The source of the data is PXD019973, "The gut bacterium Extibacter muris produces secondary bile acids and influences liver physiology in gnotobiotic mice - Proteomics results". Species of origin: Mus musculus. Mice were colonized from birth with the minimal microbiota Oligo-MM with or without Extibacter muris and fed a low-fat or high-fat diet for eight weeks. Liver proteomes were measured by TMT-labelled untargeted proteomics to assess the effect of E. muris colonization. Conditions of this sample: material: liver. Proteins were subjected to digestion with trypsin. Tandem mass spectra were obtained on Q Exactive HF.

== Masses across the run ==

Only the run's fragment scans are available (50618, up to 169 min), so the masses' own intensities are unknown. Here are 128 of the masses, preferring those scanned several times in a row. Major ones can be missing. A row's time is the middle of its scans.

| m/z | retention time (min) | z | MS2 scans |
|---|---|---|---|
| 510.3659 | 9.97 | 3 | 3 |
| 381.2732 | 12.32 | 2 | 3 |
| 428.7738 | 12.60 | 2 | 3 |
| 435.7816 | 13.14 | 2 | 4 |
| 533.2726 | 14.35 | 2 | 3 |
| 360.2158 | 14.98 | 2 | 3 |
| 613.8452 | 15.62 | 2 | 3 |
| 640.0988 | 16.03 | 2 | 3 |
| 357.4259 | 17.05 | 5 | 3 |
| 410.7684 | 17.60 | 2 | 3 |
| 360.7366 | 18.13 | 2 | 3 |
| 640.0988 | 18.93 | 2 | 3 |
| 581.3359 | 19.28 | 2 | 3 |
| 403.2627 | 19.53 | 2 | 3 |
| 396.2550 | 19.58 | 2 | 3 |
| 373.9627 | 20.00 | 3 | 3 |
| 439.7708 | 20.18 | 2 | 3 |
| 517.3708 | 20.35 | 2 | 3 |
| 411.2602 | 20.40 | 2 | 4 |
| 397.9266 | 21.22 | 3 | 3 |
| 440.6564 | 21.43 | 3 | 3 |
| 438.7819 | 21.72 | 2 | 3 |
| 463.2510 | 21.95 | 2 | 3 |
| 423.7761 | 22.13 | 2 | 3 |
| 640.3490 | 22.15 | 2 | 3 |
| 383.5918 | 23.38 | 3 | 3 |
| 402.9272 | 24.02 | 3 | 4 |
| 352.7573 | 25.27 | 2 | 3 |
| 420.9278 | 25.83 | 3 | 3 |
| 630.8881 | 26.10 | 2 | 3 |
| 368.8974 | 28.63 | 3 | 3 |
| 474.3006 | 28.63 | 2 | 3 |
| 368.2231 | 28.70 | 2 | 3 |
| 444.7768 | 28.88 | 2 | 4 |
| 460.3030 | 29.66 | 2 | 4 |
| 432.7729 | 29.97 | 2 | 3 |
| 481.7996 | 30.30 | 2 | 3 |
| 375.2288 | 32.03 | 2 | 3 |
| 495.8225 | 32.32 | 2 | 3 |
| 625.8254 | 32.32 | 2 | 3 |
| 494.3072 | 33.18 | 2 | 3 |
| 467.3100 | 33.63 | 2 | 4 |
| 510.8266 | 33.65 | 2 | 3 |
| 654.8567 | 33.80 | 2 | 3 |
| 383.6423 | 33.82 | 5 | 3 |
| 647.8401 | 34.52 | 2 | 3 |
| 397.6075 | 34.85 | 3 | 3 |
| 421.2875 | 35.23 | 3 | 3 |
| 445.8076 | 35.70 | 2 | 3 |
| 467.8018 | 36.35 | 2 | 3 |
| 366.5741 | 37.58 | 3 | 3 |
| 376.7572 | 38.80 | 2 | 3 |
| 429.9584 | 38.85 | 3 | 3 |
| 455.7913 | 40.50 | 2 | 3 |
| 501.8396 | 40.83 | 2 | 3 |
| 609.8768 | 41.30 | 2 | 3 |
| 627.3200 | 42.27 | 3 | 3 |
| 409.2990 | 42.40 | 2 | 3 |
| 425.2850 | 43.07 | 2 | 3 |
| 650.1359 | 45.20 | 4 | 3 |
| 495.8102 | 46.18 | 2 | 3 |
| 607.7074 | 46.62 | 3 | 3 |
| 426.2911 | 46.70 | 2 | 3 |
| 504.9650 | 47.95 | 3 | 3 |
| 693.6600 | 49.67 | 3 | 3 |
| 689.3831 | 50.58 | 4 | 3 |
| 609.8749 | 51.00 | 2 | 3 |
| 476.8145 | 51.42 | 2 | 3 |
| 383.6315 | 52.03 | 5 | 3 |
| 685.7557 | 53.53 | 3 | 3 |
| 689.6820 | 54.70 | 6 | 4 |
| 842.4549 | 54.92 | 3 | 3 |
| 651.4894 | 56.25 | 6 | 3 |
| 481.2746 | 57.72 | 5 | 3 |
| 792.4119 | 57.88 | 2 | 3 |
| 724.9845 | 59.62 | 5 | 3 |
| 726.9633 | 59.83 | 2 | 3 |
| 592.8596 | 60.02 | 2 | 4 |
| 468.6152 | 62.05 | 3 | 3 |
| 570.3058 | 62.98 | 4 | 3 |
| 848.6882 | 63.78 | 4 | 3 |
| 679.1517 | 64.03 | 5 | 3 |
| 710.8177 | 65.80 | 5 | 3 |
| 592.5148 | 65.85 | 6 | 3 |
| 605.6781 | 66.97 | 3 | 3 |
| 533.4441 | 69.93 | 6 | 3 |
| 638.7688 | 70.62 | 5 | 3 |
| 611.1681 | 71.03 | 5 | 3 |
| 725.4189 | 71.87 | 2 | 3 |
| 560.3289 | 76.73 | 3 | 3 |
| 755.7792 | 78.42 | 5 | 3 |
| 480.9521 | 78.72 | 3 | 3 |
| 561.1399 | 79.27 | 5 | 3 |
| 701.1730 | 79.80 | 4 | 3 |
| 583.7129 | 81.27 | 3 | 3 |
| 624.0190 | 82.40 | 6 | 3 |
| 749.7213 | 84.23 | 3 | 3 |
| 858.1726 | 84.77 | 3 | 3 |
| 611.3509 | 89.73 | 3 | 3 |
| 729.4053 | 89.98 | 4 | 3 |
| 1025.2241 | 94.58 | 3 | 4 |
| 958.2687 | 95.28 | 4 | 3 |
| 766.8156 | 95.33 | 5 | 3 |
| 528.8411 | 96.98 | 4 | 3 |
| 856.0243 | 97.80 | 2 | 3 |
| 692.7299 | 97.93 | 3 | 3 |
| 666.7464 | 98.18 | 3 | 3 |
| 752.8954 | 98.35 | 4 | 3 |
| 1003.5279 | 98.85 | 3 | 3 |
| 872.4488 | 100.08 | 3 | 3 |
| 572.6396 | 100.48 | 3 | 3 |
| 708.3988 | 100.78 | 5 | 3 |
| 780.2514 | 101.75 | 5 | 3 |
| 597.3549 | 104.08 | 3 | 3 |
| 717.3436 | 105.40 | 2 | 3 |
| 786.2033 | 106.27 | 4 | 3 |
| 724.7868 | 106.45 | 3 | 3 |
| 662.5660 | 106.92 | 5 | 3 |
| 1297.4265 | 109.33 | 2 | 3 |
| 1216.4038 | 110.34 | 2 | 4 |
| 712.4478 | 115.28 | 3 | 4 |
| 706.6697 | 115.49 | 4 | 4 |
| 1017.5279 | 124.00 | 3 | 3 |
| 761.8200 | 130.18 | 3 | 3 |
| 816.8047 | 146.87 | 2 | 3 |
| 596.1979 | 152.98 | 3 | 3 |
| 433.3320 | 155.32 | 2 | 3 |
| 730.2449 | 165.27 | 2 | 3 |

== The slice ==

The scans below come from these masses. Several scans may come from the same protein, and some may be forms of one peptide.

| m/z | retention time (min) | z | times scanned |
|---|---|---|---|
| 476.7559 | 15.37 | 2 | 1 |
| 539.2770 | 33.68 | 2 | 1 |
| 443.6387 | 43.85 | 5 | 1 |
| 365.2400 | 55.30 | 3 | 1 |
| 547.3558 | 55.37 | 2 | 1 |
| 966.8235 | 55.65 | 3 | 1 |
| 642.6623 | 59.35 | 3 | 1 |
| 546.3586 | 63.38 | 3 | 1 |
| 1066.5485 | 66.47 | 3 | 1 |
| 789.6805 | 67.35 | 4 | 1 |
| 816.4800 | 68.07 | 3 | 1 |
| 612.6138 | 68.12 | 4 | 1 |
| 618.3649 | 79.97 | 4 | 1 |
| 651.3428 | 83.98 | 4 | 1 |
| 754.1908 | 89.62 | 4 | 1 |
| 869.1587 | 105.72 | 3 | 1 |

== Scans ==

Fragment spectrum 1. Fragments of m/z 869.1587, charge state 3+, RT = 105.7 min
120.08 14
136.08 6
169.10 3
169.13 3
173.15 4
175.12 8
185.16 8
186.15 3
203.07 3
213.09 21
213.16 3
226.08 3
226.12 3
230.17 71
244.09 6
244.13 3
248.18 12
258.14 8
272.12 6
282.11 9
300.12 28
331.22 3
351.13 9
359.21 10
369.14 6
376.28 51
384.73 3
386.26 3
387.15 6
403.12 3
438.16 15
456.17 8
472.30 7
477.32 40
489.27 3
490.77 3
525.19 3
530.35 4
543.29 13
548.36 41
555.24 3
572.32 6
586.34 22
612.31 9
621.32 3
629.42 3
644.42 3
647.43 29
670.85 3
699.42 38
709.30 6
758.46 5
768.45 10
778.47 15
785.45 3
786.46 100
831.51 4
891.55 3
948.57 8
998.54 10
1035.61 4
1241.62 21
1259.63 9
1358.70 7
Assignments: [(376.28, "y1"), (477.32, "y2"), (548.36, "y3"), (647.43, "y4"), (778.47, "y5"), (891.55, "y6"), (948.57, "y7"), (1035.61, "y8"), (359.21, "b1"), (472.30, "b2"), (586.34, "b3"), (699.42, "b4"), (786.46, "b5"), (998.54, "b7"), (1259.63, "b10"), (1358.70, "b11"), (530.35, "y3-H2O"), (629.42, "y4-H2O"), (768.45, "b5-H2O"), (1241.62, "b10-H2O"), (331.22, "a1"), (758.46, "a5"), (185.16, "int(VI-CO)"), (203.07, "int(DS)"), (213.09, "int(PD)"), (213.16, "int(VI)"), (226.12, "int(VSG-H2O)"), (244.13, "int(VSG)"), (258.14, "int(SGL)"), (282.11, "int(SPD-H2O)"), (300.12, "int(SPD)"), (387.15, "int(SPDS)"), (230.17, "cleaved tag")]
Assignment: [+229.1629]-EINLSPDSSSVIVSGLMVATK[+229.1629]
Confidence in the match: 0.99
Other contenders: nothing close
From: Fibronectin (Fn1, P11276)

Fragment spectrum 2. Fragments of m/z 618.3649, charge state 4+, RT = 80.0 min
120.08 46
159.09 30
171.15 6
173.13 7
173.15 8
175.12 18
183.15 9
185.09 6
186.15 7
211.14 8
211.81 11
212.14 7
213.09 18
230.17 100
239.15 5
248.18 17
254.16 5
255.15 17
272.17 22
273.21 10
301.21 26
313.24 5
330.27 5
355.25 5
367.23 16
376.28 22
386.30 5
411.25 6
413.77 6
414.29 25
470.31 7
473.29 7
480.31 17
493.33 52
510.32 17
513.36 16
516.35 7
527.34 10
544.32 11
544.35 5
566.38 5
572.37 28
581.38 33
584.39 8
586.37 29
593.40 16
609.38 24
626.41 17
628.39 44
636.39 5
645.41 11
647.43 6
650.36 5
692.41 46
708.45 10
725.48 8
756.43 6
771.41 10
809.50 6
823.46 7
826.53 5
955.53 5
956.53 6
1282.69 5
Assignments: [(175.12, "y1"), (272.17, "y2"), (527.34, "y4"), (626.41, "y5"), (725.48, "y6"), (826.53, "y7"), (413.77, "y7++"), (544.32, "y9++"), (650.36, "y11++"), (301.21, "b1"), (414.29, "b2"), (513.36, "b3"), (628.39, "b4"), (493.33, "b5++"), (586.37, "b6++"), (692.41, "b8++"), (254.16, "y2-H2O"), (255.15, "y2-NH3"), (411.25, "y3-NH3"), (510.32, "y4-NH3"), (609.38, "y5-NH3"), (708.45, "y6-NH3"), (809.50, "y7-NH3"), (1282.69, "y11-NH3"), (273.21, "a1"), (386.30, "a2"), (185.09, "int(PD-CO)"), (213.09, "int(PD)"), (355.25, "int(VVR)"), (473.29, "int(DK[+229.1629])"), (516.35, "int(K[+229.1629]W-CO)"), (544.35, "int(K[+229.1629]W)"), (756.43, "int(DK[+229.1629]WP)"), (120.08, "immonium F"), (159.09, "immonium W"), (230.17, "cleaved tag")]
Assignment: [+229.1629]-ALVDK[+229.1629]WPDFNTVVVRPR
Confidence in the match: 0.99
Other contenders: nothing close
From: Glycine N-acyltransferase-like protein (Gm4952, Q5FW57)

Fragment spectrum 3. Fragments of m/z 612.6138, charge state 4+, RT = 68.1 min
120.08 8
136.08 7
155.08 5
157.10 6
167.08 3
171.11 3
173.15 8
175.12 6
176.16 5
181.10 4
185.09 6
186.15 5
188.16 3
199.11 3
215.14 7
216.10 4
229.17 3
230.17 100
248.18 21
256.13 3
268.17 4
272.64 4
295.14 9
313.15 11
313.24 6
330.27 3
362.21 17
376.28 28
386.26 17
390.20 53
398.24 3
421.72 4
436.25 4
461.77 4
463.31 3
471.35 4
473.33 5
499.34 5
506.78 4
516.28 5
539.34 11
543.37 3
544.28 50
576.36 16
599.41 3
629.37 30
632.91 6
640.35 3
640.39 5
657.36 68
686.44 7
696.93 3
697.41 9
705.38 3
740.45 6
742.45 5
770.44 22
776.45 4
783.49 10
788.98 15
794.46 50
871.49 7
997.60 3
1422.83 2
Assignments: [(376.28, "y1"), (539.34, "y2"), (640.39, "y3"), (697.41, "y4"), (794.46, "y5"), (576.36, "y6++"), (632.91, "y7++"), (696.93, "y8++"), (740.45, "y9++"), (788.98, "y10++"), (390.20, "b1"), (544.28, "b3"), (657.36, "b4"), (770.44, "b5"), (871.49, "b6"), (776.45, "y5-H2O"), (362.21, "a1"), (516.28, "a3"), (629.37, "a4"), (742.45, "a5"), (155.08, "int(PG)"), (157.10, "int(PS-CO)"), (167.08, "int(PS-H2O)"), (171.11, "int(GL)"), (181.10, "int(TP-H2O)"), (185.09, "int(PS)"), (199.11, "int(TP)"), (215.14, "int(LT)"), (216.10, "int(SQ)"), (256.13, "int(PGT)"), (268.17, "int(PGL)"), (295.14, "int(PSQ-H2O)"), (313.15, "int(PSQ)"), (471.35, "int(IK[+229.1629])"), (599.41, "int(QIK[+229.1629])"), (686.44, "int(SQIK[+229.1629])"), (783.49, "int(PSQIK[+229.1629])"), (136.08, "immonium Y"), (230.17, "cleaved tag")]
Assignment: [+229.1629]-C[+57.0215]PGLLTPSQIK[+229.1629]PGTYK[+229.1629]
Confidence in the match: 0.99
Other contenders: nothing close
From: 5-hydroxyisourate hydrolase (Urah, Q9CRB3)

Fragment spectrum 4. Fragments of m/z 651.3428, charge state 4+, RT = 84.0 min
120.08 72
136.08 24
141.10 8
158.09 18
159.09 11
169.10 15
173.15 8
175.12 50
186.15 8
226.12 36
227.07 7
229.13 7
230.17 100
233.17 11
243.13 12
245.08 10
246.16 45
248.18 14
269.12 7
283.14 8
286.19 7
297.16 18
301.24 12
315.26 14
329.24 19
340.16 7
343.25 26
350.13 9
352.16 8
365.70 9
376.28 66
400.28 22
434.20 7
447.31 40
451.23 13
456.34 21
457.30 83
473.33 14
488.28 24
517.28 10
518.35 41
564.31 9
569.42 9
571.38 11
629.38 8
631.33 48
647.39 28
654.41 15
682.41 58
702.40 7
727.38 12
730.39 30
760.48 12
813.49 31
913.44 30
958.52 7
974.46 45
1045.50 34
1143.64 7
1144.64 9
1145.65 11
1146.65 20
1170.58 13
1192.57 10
Assignments: [(175.12, "y1"), (451.23, "y3"), (226.12, "y3++"), (564.31, "y4"), (727.38, "y5"), (913.44, "y7"), (1170.58, "y10"), (329.24, "b1"), (400.28, "b2"), (457.30, "b3"), (682.41, "b5"), (158.09, "y1-NH3"), (434.20, "y3-NH3"), (301.24, "a1"), (654.41, "a5"), (283.14, "int(GPQ)"), (297.16, "int(QPA)"), (350.13, "int(GEY)"), (120.08, "immonium F"), (136.08, "immonium Y"), (230.17, "cleaved tag")]
Assignment: [+229.1629]-VAGPQPAQTGAPQGSLGEYLFER
Confidence in the match: 0.90
Other contenders: nothing close
From: Ferritin light chain 1 (Ftl1, P29391)

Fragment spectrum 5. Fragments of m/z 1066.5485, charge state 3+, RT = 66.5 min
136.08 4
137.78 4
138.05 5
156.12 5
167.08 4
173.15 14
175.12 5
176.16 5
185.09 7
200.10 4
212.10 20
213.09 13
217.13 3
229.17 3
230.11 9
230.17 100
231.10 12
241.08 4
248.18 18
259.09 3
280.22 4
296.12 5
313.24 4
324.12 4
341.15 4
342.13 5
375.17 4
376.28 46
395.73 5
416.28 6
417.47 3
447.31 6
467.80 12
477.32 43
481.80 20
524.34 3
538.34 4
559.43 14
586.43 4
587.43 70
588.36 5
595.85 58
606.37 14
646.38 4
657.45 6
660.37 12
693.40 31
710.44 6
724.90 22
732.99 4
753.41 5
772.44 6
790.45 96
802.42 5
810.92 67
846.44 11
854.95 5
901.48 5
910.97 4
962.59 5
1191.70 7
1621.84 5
Assignments: [(376.28, "y1"), (477.32, "y2"), (606.37, "y3"), (693.40, "y4"), (790.45, "y5"), (395.73, "y5++"), (587.43, "b1"), (416.28, "b3++"), (962.59, "b4"), (481.80, "b4++"), (538.34, "b5++"), (595.85, "b6++"), (660.37, "b7++"), (724.90, "b8++"), (753.41, "b9++"), (810.92, "b10++"), (846.44, "b11++"), (588.36, "y3-H2O"), (772.44, "y5-H2O"), (901.48, "y6-NH3"), (559.43, "a1"), (167.08, "int(PS-H2O)"), (185.09, "int(PS)"), (200.10, "int(AQ)"), (212.10, "int(QT-H2O)"), (213.09, "int(TE-H2O)"), (230.11, "int(QT)"), (231.10, "int(TE)"), (241.08, "int(EE-H2O)"), (259.09, "int(EE)"), (230.17, "cleaved tag")]
Assignment: [+229.1629]-K[+229.1629]PFMLDEEGDAQTEETQPSETK[+229.1629]
Confidence in the match: 0.90
Other contenders: nothing close
From: Eukaryotic translation initiation factor 2 subunit 2 (Eif2s2, Q99L45)

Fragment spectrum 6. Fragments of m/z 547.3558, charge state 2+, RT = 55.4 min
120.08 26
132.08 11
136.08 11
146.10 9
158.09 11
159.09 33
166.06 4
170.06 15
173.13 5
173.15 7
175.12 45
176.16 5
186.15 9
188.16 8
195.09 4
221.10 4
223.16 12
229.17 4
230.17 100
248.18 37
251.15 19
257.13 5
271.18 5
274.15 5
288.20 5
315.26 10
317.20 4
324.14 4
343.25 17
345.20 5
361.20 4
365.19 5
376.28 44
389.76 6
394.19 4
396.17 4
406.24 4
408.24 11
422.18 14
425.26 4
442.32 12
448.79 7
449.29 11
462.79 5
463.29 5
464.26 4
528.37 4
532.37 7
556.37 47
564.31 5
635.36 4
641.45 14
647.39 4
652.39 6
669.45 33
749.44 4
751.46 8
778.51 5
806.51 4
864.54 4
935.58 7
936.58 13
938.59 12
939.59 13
Assignments: [(175.12, "y1"), (288.20, "y2"), (425.26, "y3"), (652.39, "y5"), (751.46, "y6"), (343.25, "b1"), (442.32, "b2"), (556.37, "b3"), (669.45, "b4"), (806.51, "b5"), (158.09, "y1-NH3"), (271.18, "y2-NH3"), (408.24, "y3-NH3"), (635.36, "y5-NH3"), (315.26, "a1"), (528.37, "a3"), (641.45, "a4"), (778.51, "a5"), (365.19, "int(NLH)"), (464.26, "int(VNLH)"), (230.17, "cleaved tag")]
Assignment: [+229.1629]-LVNLHLR
Confidence in the match: 0.99
Other contenders: nothing close
From: Ferritin light chain 1 (Ftl1, P29391)

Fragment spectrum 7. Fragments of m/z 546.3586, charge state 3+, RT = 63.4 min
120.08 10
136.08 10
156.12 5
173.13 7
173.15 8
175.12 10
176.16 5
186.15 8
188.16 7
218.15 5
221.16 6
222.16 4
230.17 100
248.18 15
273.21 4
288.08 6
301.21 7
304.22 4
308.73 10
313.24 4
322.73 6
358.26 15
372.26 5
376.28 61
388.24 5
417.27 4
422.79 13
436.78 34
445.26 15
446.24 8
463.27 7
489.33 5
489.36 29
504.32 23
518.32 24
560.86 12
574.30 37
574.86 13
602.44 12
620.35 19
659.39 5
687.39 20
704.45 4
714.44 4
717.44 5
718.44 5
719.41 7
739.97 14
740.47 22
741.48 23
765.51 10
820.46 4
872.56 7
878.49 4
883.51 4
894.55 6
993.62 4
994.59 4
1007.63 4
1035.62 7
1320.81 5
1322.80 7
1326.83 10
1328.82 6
Assignments: [(376.28, "y1"), (489.36, "y2"), (602.44, "y3"), (765.51, "y4"), (894.55, "y5"), (993.62, "y6"), (322.73, "b2++"), (372.26, "b3++"), (872.56, "b4"), (436.78, "b4++"), (1035.62, "b5"), (518.32, "b5++"), (574.86, "b6++"), (358.26, "y1-H2O"), (1007.63, "a5"), (136.08, "immonium Y"), (230.17, "cleaved tag")]
Assignment: [+229.1629]-GK[+229.1629]VEYLLK[+229.1629]
Confidence in the match: 0.99
Other contenders: nothing close
From: Chromobox protein homolog 1 (Cbx1, P83917)

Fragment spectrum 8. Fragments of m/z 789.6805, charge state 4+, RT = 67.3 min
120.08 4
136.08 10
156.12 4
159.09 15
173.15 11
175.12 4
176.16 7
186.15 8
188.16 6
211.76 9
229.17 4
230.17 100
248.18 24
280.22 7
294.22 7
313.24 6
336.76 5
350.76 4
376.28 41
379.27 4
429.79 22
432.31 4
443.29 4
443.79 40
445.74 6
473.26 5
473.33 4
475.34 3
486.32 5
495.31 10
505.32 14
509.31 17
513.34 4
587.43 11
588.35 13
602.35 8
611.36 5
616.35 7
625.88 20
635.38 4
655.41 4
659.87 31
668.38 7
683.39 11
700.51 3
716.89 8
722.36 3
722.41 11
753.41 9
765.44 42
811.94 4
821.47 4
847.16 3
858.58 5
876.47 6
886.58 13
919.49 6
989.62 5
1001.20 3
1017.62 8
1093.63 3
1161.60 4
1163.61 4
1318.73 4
Assignments: [(376.28, "y1"), (505.32, "y2"), (668.38, "y3"), (765.44, "y4"), (625.88, "y6++"), (683.39, "y7++"), (811.94, "y10++"), (919.49, "y12++"), (587.43, "b1"), (294.22, "b1++"), (700.51, "b2"), (350.76, "b2++"), (379.27, "b3++"), (886.58, "b4"), (443.79, "b4++"), (1017.62, "b5"), (509.31, "b5++"), (602.35, "b6++"), (1318.73, "b7"), (659.87, "b7++"), (716.89, "b8++"), (876.47, "y5-NH3"), (858.58, "a4"), (989.62, "a5"), (486.32, "int(K[+229.1629]Q)"), (136.08, "immonium Y"), (159.09, "immonium W"), (230.17, "cleaved tag")]
Assignment: [+229.1629]-K[+229.1629]LGEMWN[+0.9840]NTAADDK[+229.1629]QPYEK[+229.1629]
Confidence in the match: 0.98
Other contenders: nothing close
From: High mobility group protein B1 (Hmgb1, P63158)

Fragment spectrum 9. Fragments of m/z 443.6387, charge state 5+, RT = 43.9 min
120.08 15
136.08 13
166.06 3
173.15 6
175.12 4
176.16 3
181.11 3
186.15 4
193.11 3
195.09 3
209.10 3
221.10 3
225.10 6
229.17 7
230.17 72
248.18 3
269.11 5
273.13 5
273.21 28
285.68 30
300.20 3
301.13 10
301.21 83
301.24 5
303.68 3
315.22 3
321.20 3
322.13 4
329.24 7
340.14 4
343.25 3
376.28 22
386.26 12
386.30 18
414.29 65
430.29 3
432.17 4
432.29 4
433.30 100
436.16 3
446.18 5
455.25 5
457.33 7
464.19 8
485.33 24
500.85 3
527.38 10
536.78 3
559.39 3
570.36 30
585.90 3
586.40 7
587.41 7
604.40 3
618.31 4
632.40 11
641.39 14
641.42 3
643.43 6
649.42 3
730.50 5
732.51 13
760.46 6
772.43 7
Assignments: [(376.28, "y1"), (433.30, "y2"), (570.36, "y3"), (285.68, "y3++"), (641.39, "y4"), (321.20, "y4++"), (772.43, "y5"), (455.25, "y6++"), (536.78, "y7++"), (618.31, "y8++"), (301.21, "b1"), (414.29, "b2"), (527.38, "b3"), (641.42, "b4"), (273.21, "a1"), (386.30, "a2"), (181.11, "int(AH-CO)"), (195.09, "int(HG)"), (209.10, "int(AH)"), (225.10, "int(SH)"), (269.11, "int(HM)"), (273.13, "int(HY-CO)"), (301.13, "int(HY)"), (340.14, "int(HMA)"), (432.17, "int(YHM)"), (464.19, "int(HYY)"), (136.08, "immonium Y"), (230.17, "cleaved tag")]
Assignment: [+229.1629]-ALLNNSHYYHMAHGK[+229.1629]
Confidence in the match: 0.99
Other contenders: nothing close
From: Dihydrolipoyl dehydrogenase, mitochondrial (Dld, O08749)

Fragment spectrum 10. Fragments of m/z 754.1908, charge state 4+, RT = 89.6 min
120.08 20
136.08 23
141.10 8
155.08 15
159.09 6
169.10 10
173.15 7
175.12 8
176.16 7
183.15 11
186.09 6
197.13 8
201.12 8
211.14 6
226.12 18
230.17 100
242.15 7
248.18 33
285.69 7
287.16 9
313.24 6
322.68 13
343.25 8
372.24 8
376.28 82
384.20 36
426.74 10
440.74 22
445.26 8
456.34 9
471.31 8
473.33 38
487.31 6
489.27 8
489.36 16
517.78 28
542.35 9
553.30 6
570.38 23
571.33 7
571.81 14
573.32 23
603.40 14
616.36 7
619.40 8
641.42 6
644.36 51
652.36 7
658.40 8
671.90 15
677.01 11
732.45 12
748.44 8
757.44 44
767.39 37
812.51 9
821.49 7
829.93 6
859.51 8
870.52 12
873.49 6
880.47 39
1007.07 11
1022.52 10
Assignments: [(376.28, "y1"), (489.36, "y2"), (603.40, "y3"), (732.45, "y4"), (859.51, "y11++"), (445.26, "b2"), (573.32, "b3"), (644.36, "b4"), (757.44, "b5"), (870.52, "b6"), (616.36, "a4"), (230.17, "cleaved tag")]
Assignment: [+229.1629]-SQQALLQGQLAEK[+229.1629]DSLIENLK[+229.1629]
Confidence in the match: 0.99
Other contenders: nothing close
From: General vesicular transport factor p115 (Uso1, Q9Z1Z0)

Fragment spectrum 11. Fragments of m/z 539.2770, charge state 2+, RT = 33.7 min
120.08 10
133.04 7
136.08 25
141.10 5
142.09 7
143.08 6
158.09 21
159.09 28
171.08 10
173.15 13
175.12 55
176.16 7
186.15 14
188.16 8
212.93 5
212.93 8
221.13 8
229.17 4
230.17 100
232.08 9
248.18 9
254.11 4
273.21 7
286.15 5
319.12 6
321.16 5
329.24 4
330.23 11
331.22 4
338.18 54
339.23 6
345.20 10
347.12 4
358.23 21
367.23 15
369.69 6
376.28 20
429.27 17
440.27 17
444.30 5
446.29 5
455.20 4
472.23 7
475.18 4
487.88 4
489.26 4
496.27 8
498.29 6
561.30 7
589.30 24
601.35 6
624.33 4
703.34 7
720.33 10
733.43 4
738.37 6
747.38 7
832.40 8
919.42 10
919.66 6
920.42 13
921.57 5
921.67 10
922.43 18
Assignments: [(175.12, "y1"), (489.26, "y4"), (720.33, "y6"), (358.23, "b1"), (429.27, "b2"), (589.30, "b3"), (832.40, "b5"), (158.09, "y1-NH3"), (286.15, "y3-NH3"), (472.23, "y4-NH3"), (330.23, "a1"), (561.30, "a3"), (475.18, "int(AC[+57.0215]WG)"), (133.04, "immonium C(cam)"), (159.09, "immonium W"), (230.17, "cleaved tag")]
Assignment: [+229.1629]-QAC[+57.0215]WGAR
Confidence in the match: 0.99
Other contenders: nothing close
From: Cytochrome c oxidase assembly factor 6 homolog (Coa6, Q8BGD8)

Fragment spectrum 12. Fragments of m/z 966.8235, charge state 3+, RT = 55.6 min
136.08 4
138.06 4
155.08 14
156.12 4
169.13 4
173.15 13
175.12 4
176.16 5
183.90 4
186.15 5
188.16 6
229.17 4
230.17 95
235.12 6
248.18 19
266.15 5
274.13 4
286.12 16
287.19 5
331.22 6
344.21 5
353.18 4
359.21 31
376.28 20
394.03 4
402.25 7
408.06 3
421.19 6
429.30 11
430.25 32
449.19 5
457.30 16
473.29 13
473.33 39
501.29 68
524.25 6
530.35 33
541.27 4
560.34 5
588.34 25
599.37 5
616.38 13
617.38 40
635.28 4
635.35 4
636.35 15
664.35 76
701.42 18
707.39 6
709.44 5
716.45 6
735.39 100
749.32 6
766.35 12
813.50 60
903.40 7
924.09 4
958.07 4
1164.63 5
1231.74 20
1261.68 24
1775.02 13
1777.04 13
Assignments: [(376.28, "y1"), (473.33, "y2"), (530.35, "y3"), (617.38, "y4"), (716.45, "y5"), (813.50, "y6"), (1164.63, "y9"), (1261.68, "y10"), (359.21, "b1"), (430.25, "b2"), (501.29, "b3"), (664.35, "b4"), (735.39, "b5"), (599.37, "y4-H2O"), (331.22, "a1"), (402.25, "a2"), (473.29, "a3"), (636.35, "a4"), (707.39, "a5"), (155.08, "int(PG)"), (235.12, "int(HP)"), (266.15, "int(APP)"), (286.12, "int(PGM)"), (353.18, "int(PPAS)"), (449.19, "int(PGMY)"), (524.25, "int(PPASGN)"), (136.08, "immonium Y"), (230.17, "cleaved tag")]
Assignment: [+229.1629]-EAAYAPPASGNQNHPGMYPVSGPK[+229.1629]
Confidence in the match: 0.99
Other contenders: nothing close
From: Lipoma-preferred partner homolog (Lpp, Q8BFW7)

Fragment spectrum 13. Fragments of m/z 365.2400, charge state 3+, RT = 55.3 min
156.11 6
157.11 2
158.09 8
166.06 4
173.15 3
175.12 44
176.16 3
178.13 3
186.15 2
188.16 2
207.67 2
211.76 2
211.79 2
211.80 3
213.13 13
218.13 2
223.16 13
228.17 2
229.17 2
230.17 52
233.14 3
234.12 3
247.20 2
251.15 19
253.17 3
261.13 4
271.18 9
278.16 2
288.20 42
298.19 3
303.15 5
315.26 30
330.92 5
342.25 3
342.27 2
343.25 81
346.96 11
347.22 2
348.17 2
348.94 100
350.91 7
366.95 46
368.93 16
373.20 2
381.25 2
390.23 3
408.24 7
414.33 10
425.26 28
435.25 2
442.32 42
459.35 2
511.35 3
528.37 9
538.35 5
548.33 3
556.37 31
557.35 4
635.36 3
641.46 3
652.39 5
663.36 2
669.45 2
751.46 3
The same neutral mass as scan 6, in a different charge state and at about the same time. The peaks in common include that scan's b2, b3, b4, y1, y2, y3, y5 and y6.
Assignments: [(175.12, "y1"), (288.20, "y2"), (425.26, "y3"), (213.13, "y3++"), (538.35, "y4"), (652.39, "y5"), (751.46, "y6"), (343.25, "b1"), (442.32, "b2"), (556.37, "b3"), (669.45, "b4"), (157.11, "y1-H2O"), (158.09, "y1-NH3"), (271.18, "y2-NH3"), (408.24, "y3-NH3"), (635.36, "y5-NH3"), (315.26, "a1"), (414.33, "a2"), (528.37, "a3"), (641.46, "a4"), (223.16, "int(LH-CO)"), (251.15, "int(LH)"), (230.17, "cleaved tag")]
Assignment: [+229.1629]-LVNLHLR
Confidence in the match: 0.99
Other contenders: nothing close
From: Ferritin light chain 1 (Ftl1, P29391)

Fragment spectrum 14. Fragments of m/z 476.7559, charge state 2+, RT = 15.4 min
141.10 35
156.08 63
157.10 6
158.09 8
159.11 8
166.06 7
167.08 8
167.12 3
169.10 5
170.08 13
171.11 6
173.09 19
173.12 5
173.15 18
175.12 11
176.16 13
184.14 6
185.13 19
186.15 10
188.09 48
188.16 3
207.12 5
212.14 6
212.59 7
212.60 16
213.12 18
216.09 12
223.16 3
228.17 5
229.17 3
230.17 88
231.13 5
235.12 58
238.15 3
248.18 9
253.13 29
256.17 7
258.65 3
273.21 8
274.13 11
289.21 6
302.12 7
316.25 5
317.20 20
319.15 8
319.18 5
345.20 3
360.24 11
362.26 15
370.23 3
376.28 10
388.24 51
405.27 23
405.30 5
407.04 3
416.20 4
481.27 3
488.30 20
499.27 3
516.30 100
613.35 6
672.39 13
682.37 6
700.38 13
Assignments: [(156.08, "y1"), (253.13, "y2"), (317.20, "b1"), (388.24, "b2"), (516.30, "b3"), (613.35, "b4"), (700.38, "b5"), (235.12, "y2-H2O"), (370.23, "b2-H2O"), (499.27, "b3-NH3"), (682.37, "b5-H2O"), (289.21, "a1"), (360.24, "a2"), (488.30, "a3"), (672.39, "a5"), (230.17, "cleaved tag")]
Assignment: [+229.1629]-SAQPSPH
Confidence in the match: 0.98
Other contenders: nothing close
From: Lipoma-preferred partner homolog (Lpp, Q8BFW7)

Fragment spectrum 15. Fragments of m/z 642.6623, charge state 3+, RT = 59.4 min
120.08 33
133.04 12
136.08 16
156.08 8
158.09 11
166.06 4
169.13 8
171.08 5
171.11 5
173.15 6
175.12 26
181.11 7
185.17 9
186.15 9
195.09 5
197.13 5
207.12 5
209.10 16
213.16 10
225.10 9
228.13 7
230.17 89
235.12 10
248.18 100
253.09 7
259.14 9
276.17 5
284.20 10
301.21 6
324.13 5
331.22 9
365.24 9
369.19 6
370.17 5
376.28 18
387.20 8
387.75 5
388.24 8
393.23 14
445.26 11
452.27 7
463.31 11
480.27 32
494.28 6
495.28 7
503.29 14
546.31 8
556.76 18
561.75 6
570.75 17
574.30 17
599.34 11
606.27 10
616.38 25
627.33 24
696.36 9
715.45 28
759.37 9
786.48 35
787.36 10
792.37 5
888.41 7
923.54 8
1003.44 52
Assignments: [(175.12, "y1"), (276.17, "y2"), (503.29, "y4"), (616.38, "y5"), (715.45, "y6"), (786.48, "y7"), (923.54, "y8"), (393.23, "b1"), (480.27, "b2"), (627.33, "b3"), (787.36, "b4"), (888.41, "b5"), (1003.44, "b6"), (570.75, "b7++"), (606.27, "b8++"), (158.09, "y1-NH3"), (259.14, "y2-NH3"), (387.20, "y3-NH3"), (561.75, "b7-H2O++"), (365.24, "a1"), (452.27, "a2"), (599.34, "a3"), (759.37, "a4"), (171.11, "int(AV)"), (181.11, "int(HA-CO)"), (185.17, "int(VL-CO)"), (209.10, "int(HA)"), (213.16, "int(VL)"), (225.10, "int(DH-CO)"), (228.13, "int(VQ)"), (253.09, "int(DH)"), (284.20, "int(AVL)"), (324.13, "int(DHA)"), (120.08, "immonium F"), (133.04, "immonium C(cam)"), (136.08, "immonium Y"), (230.17, "cleaved tag")]
Assignment: [+229.1629]-YSFC[+57.0215]TDHAVLVQTR
Confidence in the match: 0.99
Other contenders: nothing close
From: Fibronectin (Fn1, P11276)

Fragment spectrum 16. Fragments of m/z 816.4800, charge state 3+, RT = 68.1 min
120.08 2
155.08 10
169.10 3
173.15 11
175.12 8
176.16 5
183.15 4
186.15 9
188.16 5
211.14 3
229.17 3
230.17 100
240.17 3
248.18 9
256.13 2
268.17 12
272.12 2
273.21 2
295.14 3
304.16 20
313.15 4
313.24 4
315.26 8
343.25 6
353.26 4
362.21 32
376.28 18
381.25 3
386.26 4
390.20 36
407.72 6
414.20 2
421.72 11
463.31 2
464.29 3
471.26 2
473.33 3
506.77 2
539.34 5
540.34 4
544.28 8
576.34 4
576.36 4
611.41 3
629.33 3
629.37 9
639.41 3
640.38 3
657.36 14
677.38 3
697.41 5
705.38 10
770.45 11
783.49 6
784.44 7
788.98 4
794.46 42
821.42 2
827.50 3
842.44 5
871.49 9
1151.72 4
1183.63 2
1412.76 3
The same neutral mass as scan 3, at another charge and at about the same time. The peaks in common include that scan's b6, y1, y2, y3, y4, y5, y6++ and y10++.
Assignments: [(376.28, "y1"), (539.34, "y2"), (640.38, "y3"), (697.41, "y4"), (794.46, "y5"), (1151.72, "y6"), (576.36, "y6++"), (788.98, "y10++"), (390.20, "b1"), (544.28, "b3"), (657.36, "b4"), (770.45, "b5"), (871.49, "b6"), (1183.63, "b9"), (827.50, "b11++"), (362.21, "a1"), (629.37, "a4"), (256.13, "int(PGT)"), (268.17, "int(PGL)"), (295.14, "int(PSQ-H2O)"), (313.15, "int(PSQ)"), (381.25, "int(PGLL)"), (414.20, "int(TPSQ)"), (783.49, "int(PSQIK[+229.1629])"), (230.17, "cleaved tag")]
Assignment: [+229.1629]-C[+57.0215]PGLLTPSQIK[+229.1629]PGTYK[+229.1629]
Confidence in the match: 0.99
Other contenders: nothing close
From: 5-hydroxyisourate hydrolase (Urah, Q9CRB3)

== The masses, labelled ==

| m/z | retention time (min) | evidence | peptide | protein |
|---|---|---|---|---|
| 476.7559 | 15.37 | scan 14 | [+229.1629]-SAQPSPH | Lpp |
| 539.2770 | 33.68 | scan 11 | [+229.1629]-QAC[+57.0215]WGAR | Coa6 |
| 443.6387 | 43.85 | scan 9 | [+229.1629]-ALLNNSHYYHMAHGK[+229.1629] | Dld |
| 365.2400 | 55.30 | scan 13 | [+229.1629]-LVNLHLR | Ftl1 |
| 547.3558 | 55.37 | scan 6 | [+229.1629]-LVNLHLR | Ftl1 |
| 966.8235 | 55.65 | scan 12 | [+229.1629]-EAAYAPPASGNQNHPGMYPVSGPK[+229.1629] | Lpp |
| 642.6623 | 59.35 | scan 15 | [+229.1629]-YSFC[+57.0215]TDHAVLVQTR | Fn1 |
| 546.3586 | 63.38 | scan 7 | [+229.1629]-GK[+229.1629]VEYLLK[+229.1629] | Cbx1 |
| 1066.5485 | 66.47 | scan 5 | [+229.1629]-K[+229.1629]PFMLDEEGDAQTEETQPSETK[+229.1629] | Eif2s2 |
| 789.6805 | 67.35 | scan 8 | [+229.1629]-K[+229.1629]LGEMWN[+0.9840]NTAADDK[+229.1629]QPYEK[+229.1629] | Hmgb1 |
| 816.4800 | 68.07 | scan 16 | [+229.1629]-C[+57.0215]PGLLTPSQIK[+229.1629]PGTYK[+229.1629] | Urah |
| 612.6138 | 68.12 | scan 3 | [+229.1629]-C[+57.0215]PGLLTPSQIK[+229.1629]PGTYK[+229.1629] | Urah |
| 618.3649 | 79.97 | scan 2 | [+229.1629]-ALVDK[+229.1629]WPDFNTVVVRPR | Gm4952 |
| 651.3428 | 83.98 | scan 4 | [+229.1629]-VAGPQPAQTGAPQGSLGEYLFER | Ftl1 |
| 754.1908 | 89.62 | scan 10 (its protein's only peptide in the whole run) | [+229.1629]-SQQALLQGQLAEK[+229.1629]DSLIENLK[+229.1629] | Uso1 (rests on one peptide) |
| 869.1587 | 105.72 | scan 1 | [+229.1629]-EINLSPDSSSVIVSGLMVATK[+229.1629] | Fn1 |

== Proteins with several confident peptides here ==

- Scans 1 and 15: 2 peptides of Fibronectin (Fn1, P11276). These scans cover residues 398-411 and 1857-1877 of its 2477 residues.
- Scans 4, 6 and 13: 2 peptides of Ferritin light chain 1 (Ftl1, P29391). These scans cover residues 20-26 and 155-177 of its 183 residues.
- Scans 12 and 14: 2 peptides of Lipoma-preferred partner homolog (Lpp, Q8BFW7). These scans cover residues 228-234 and 330-353 of its 613 residues.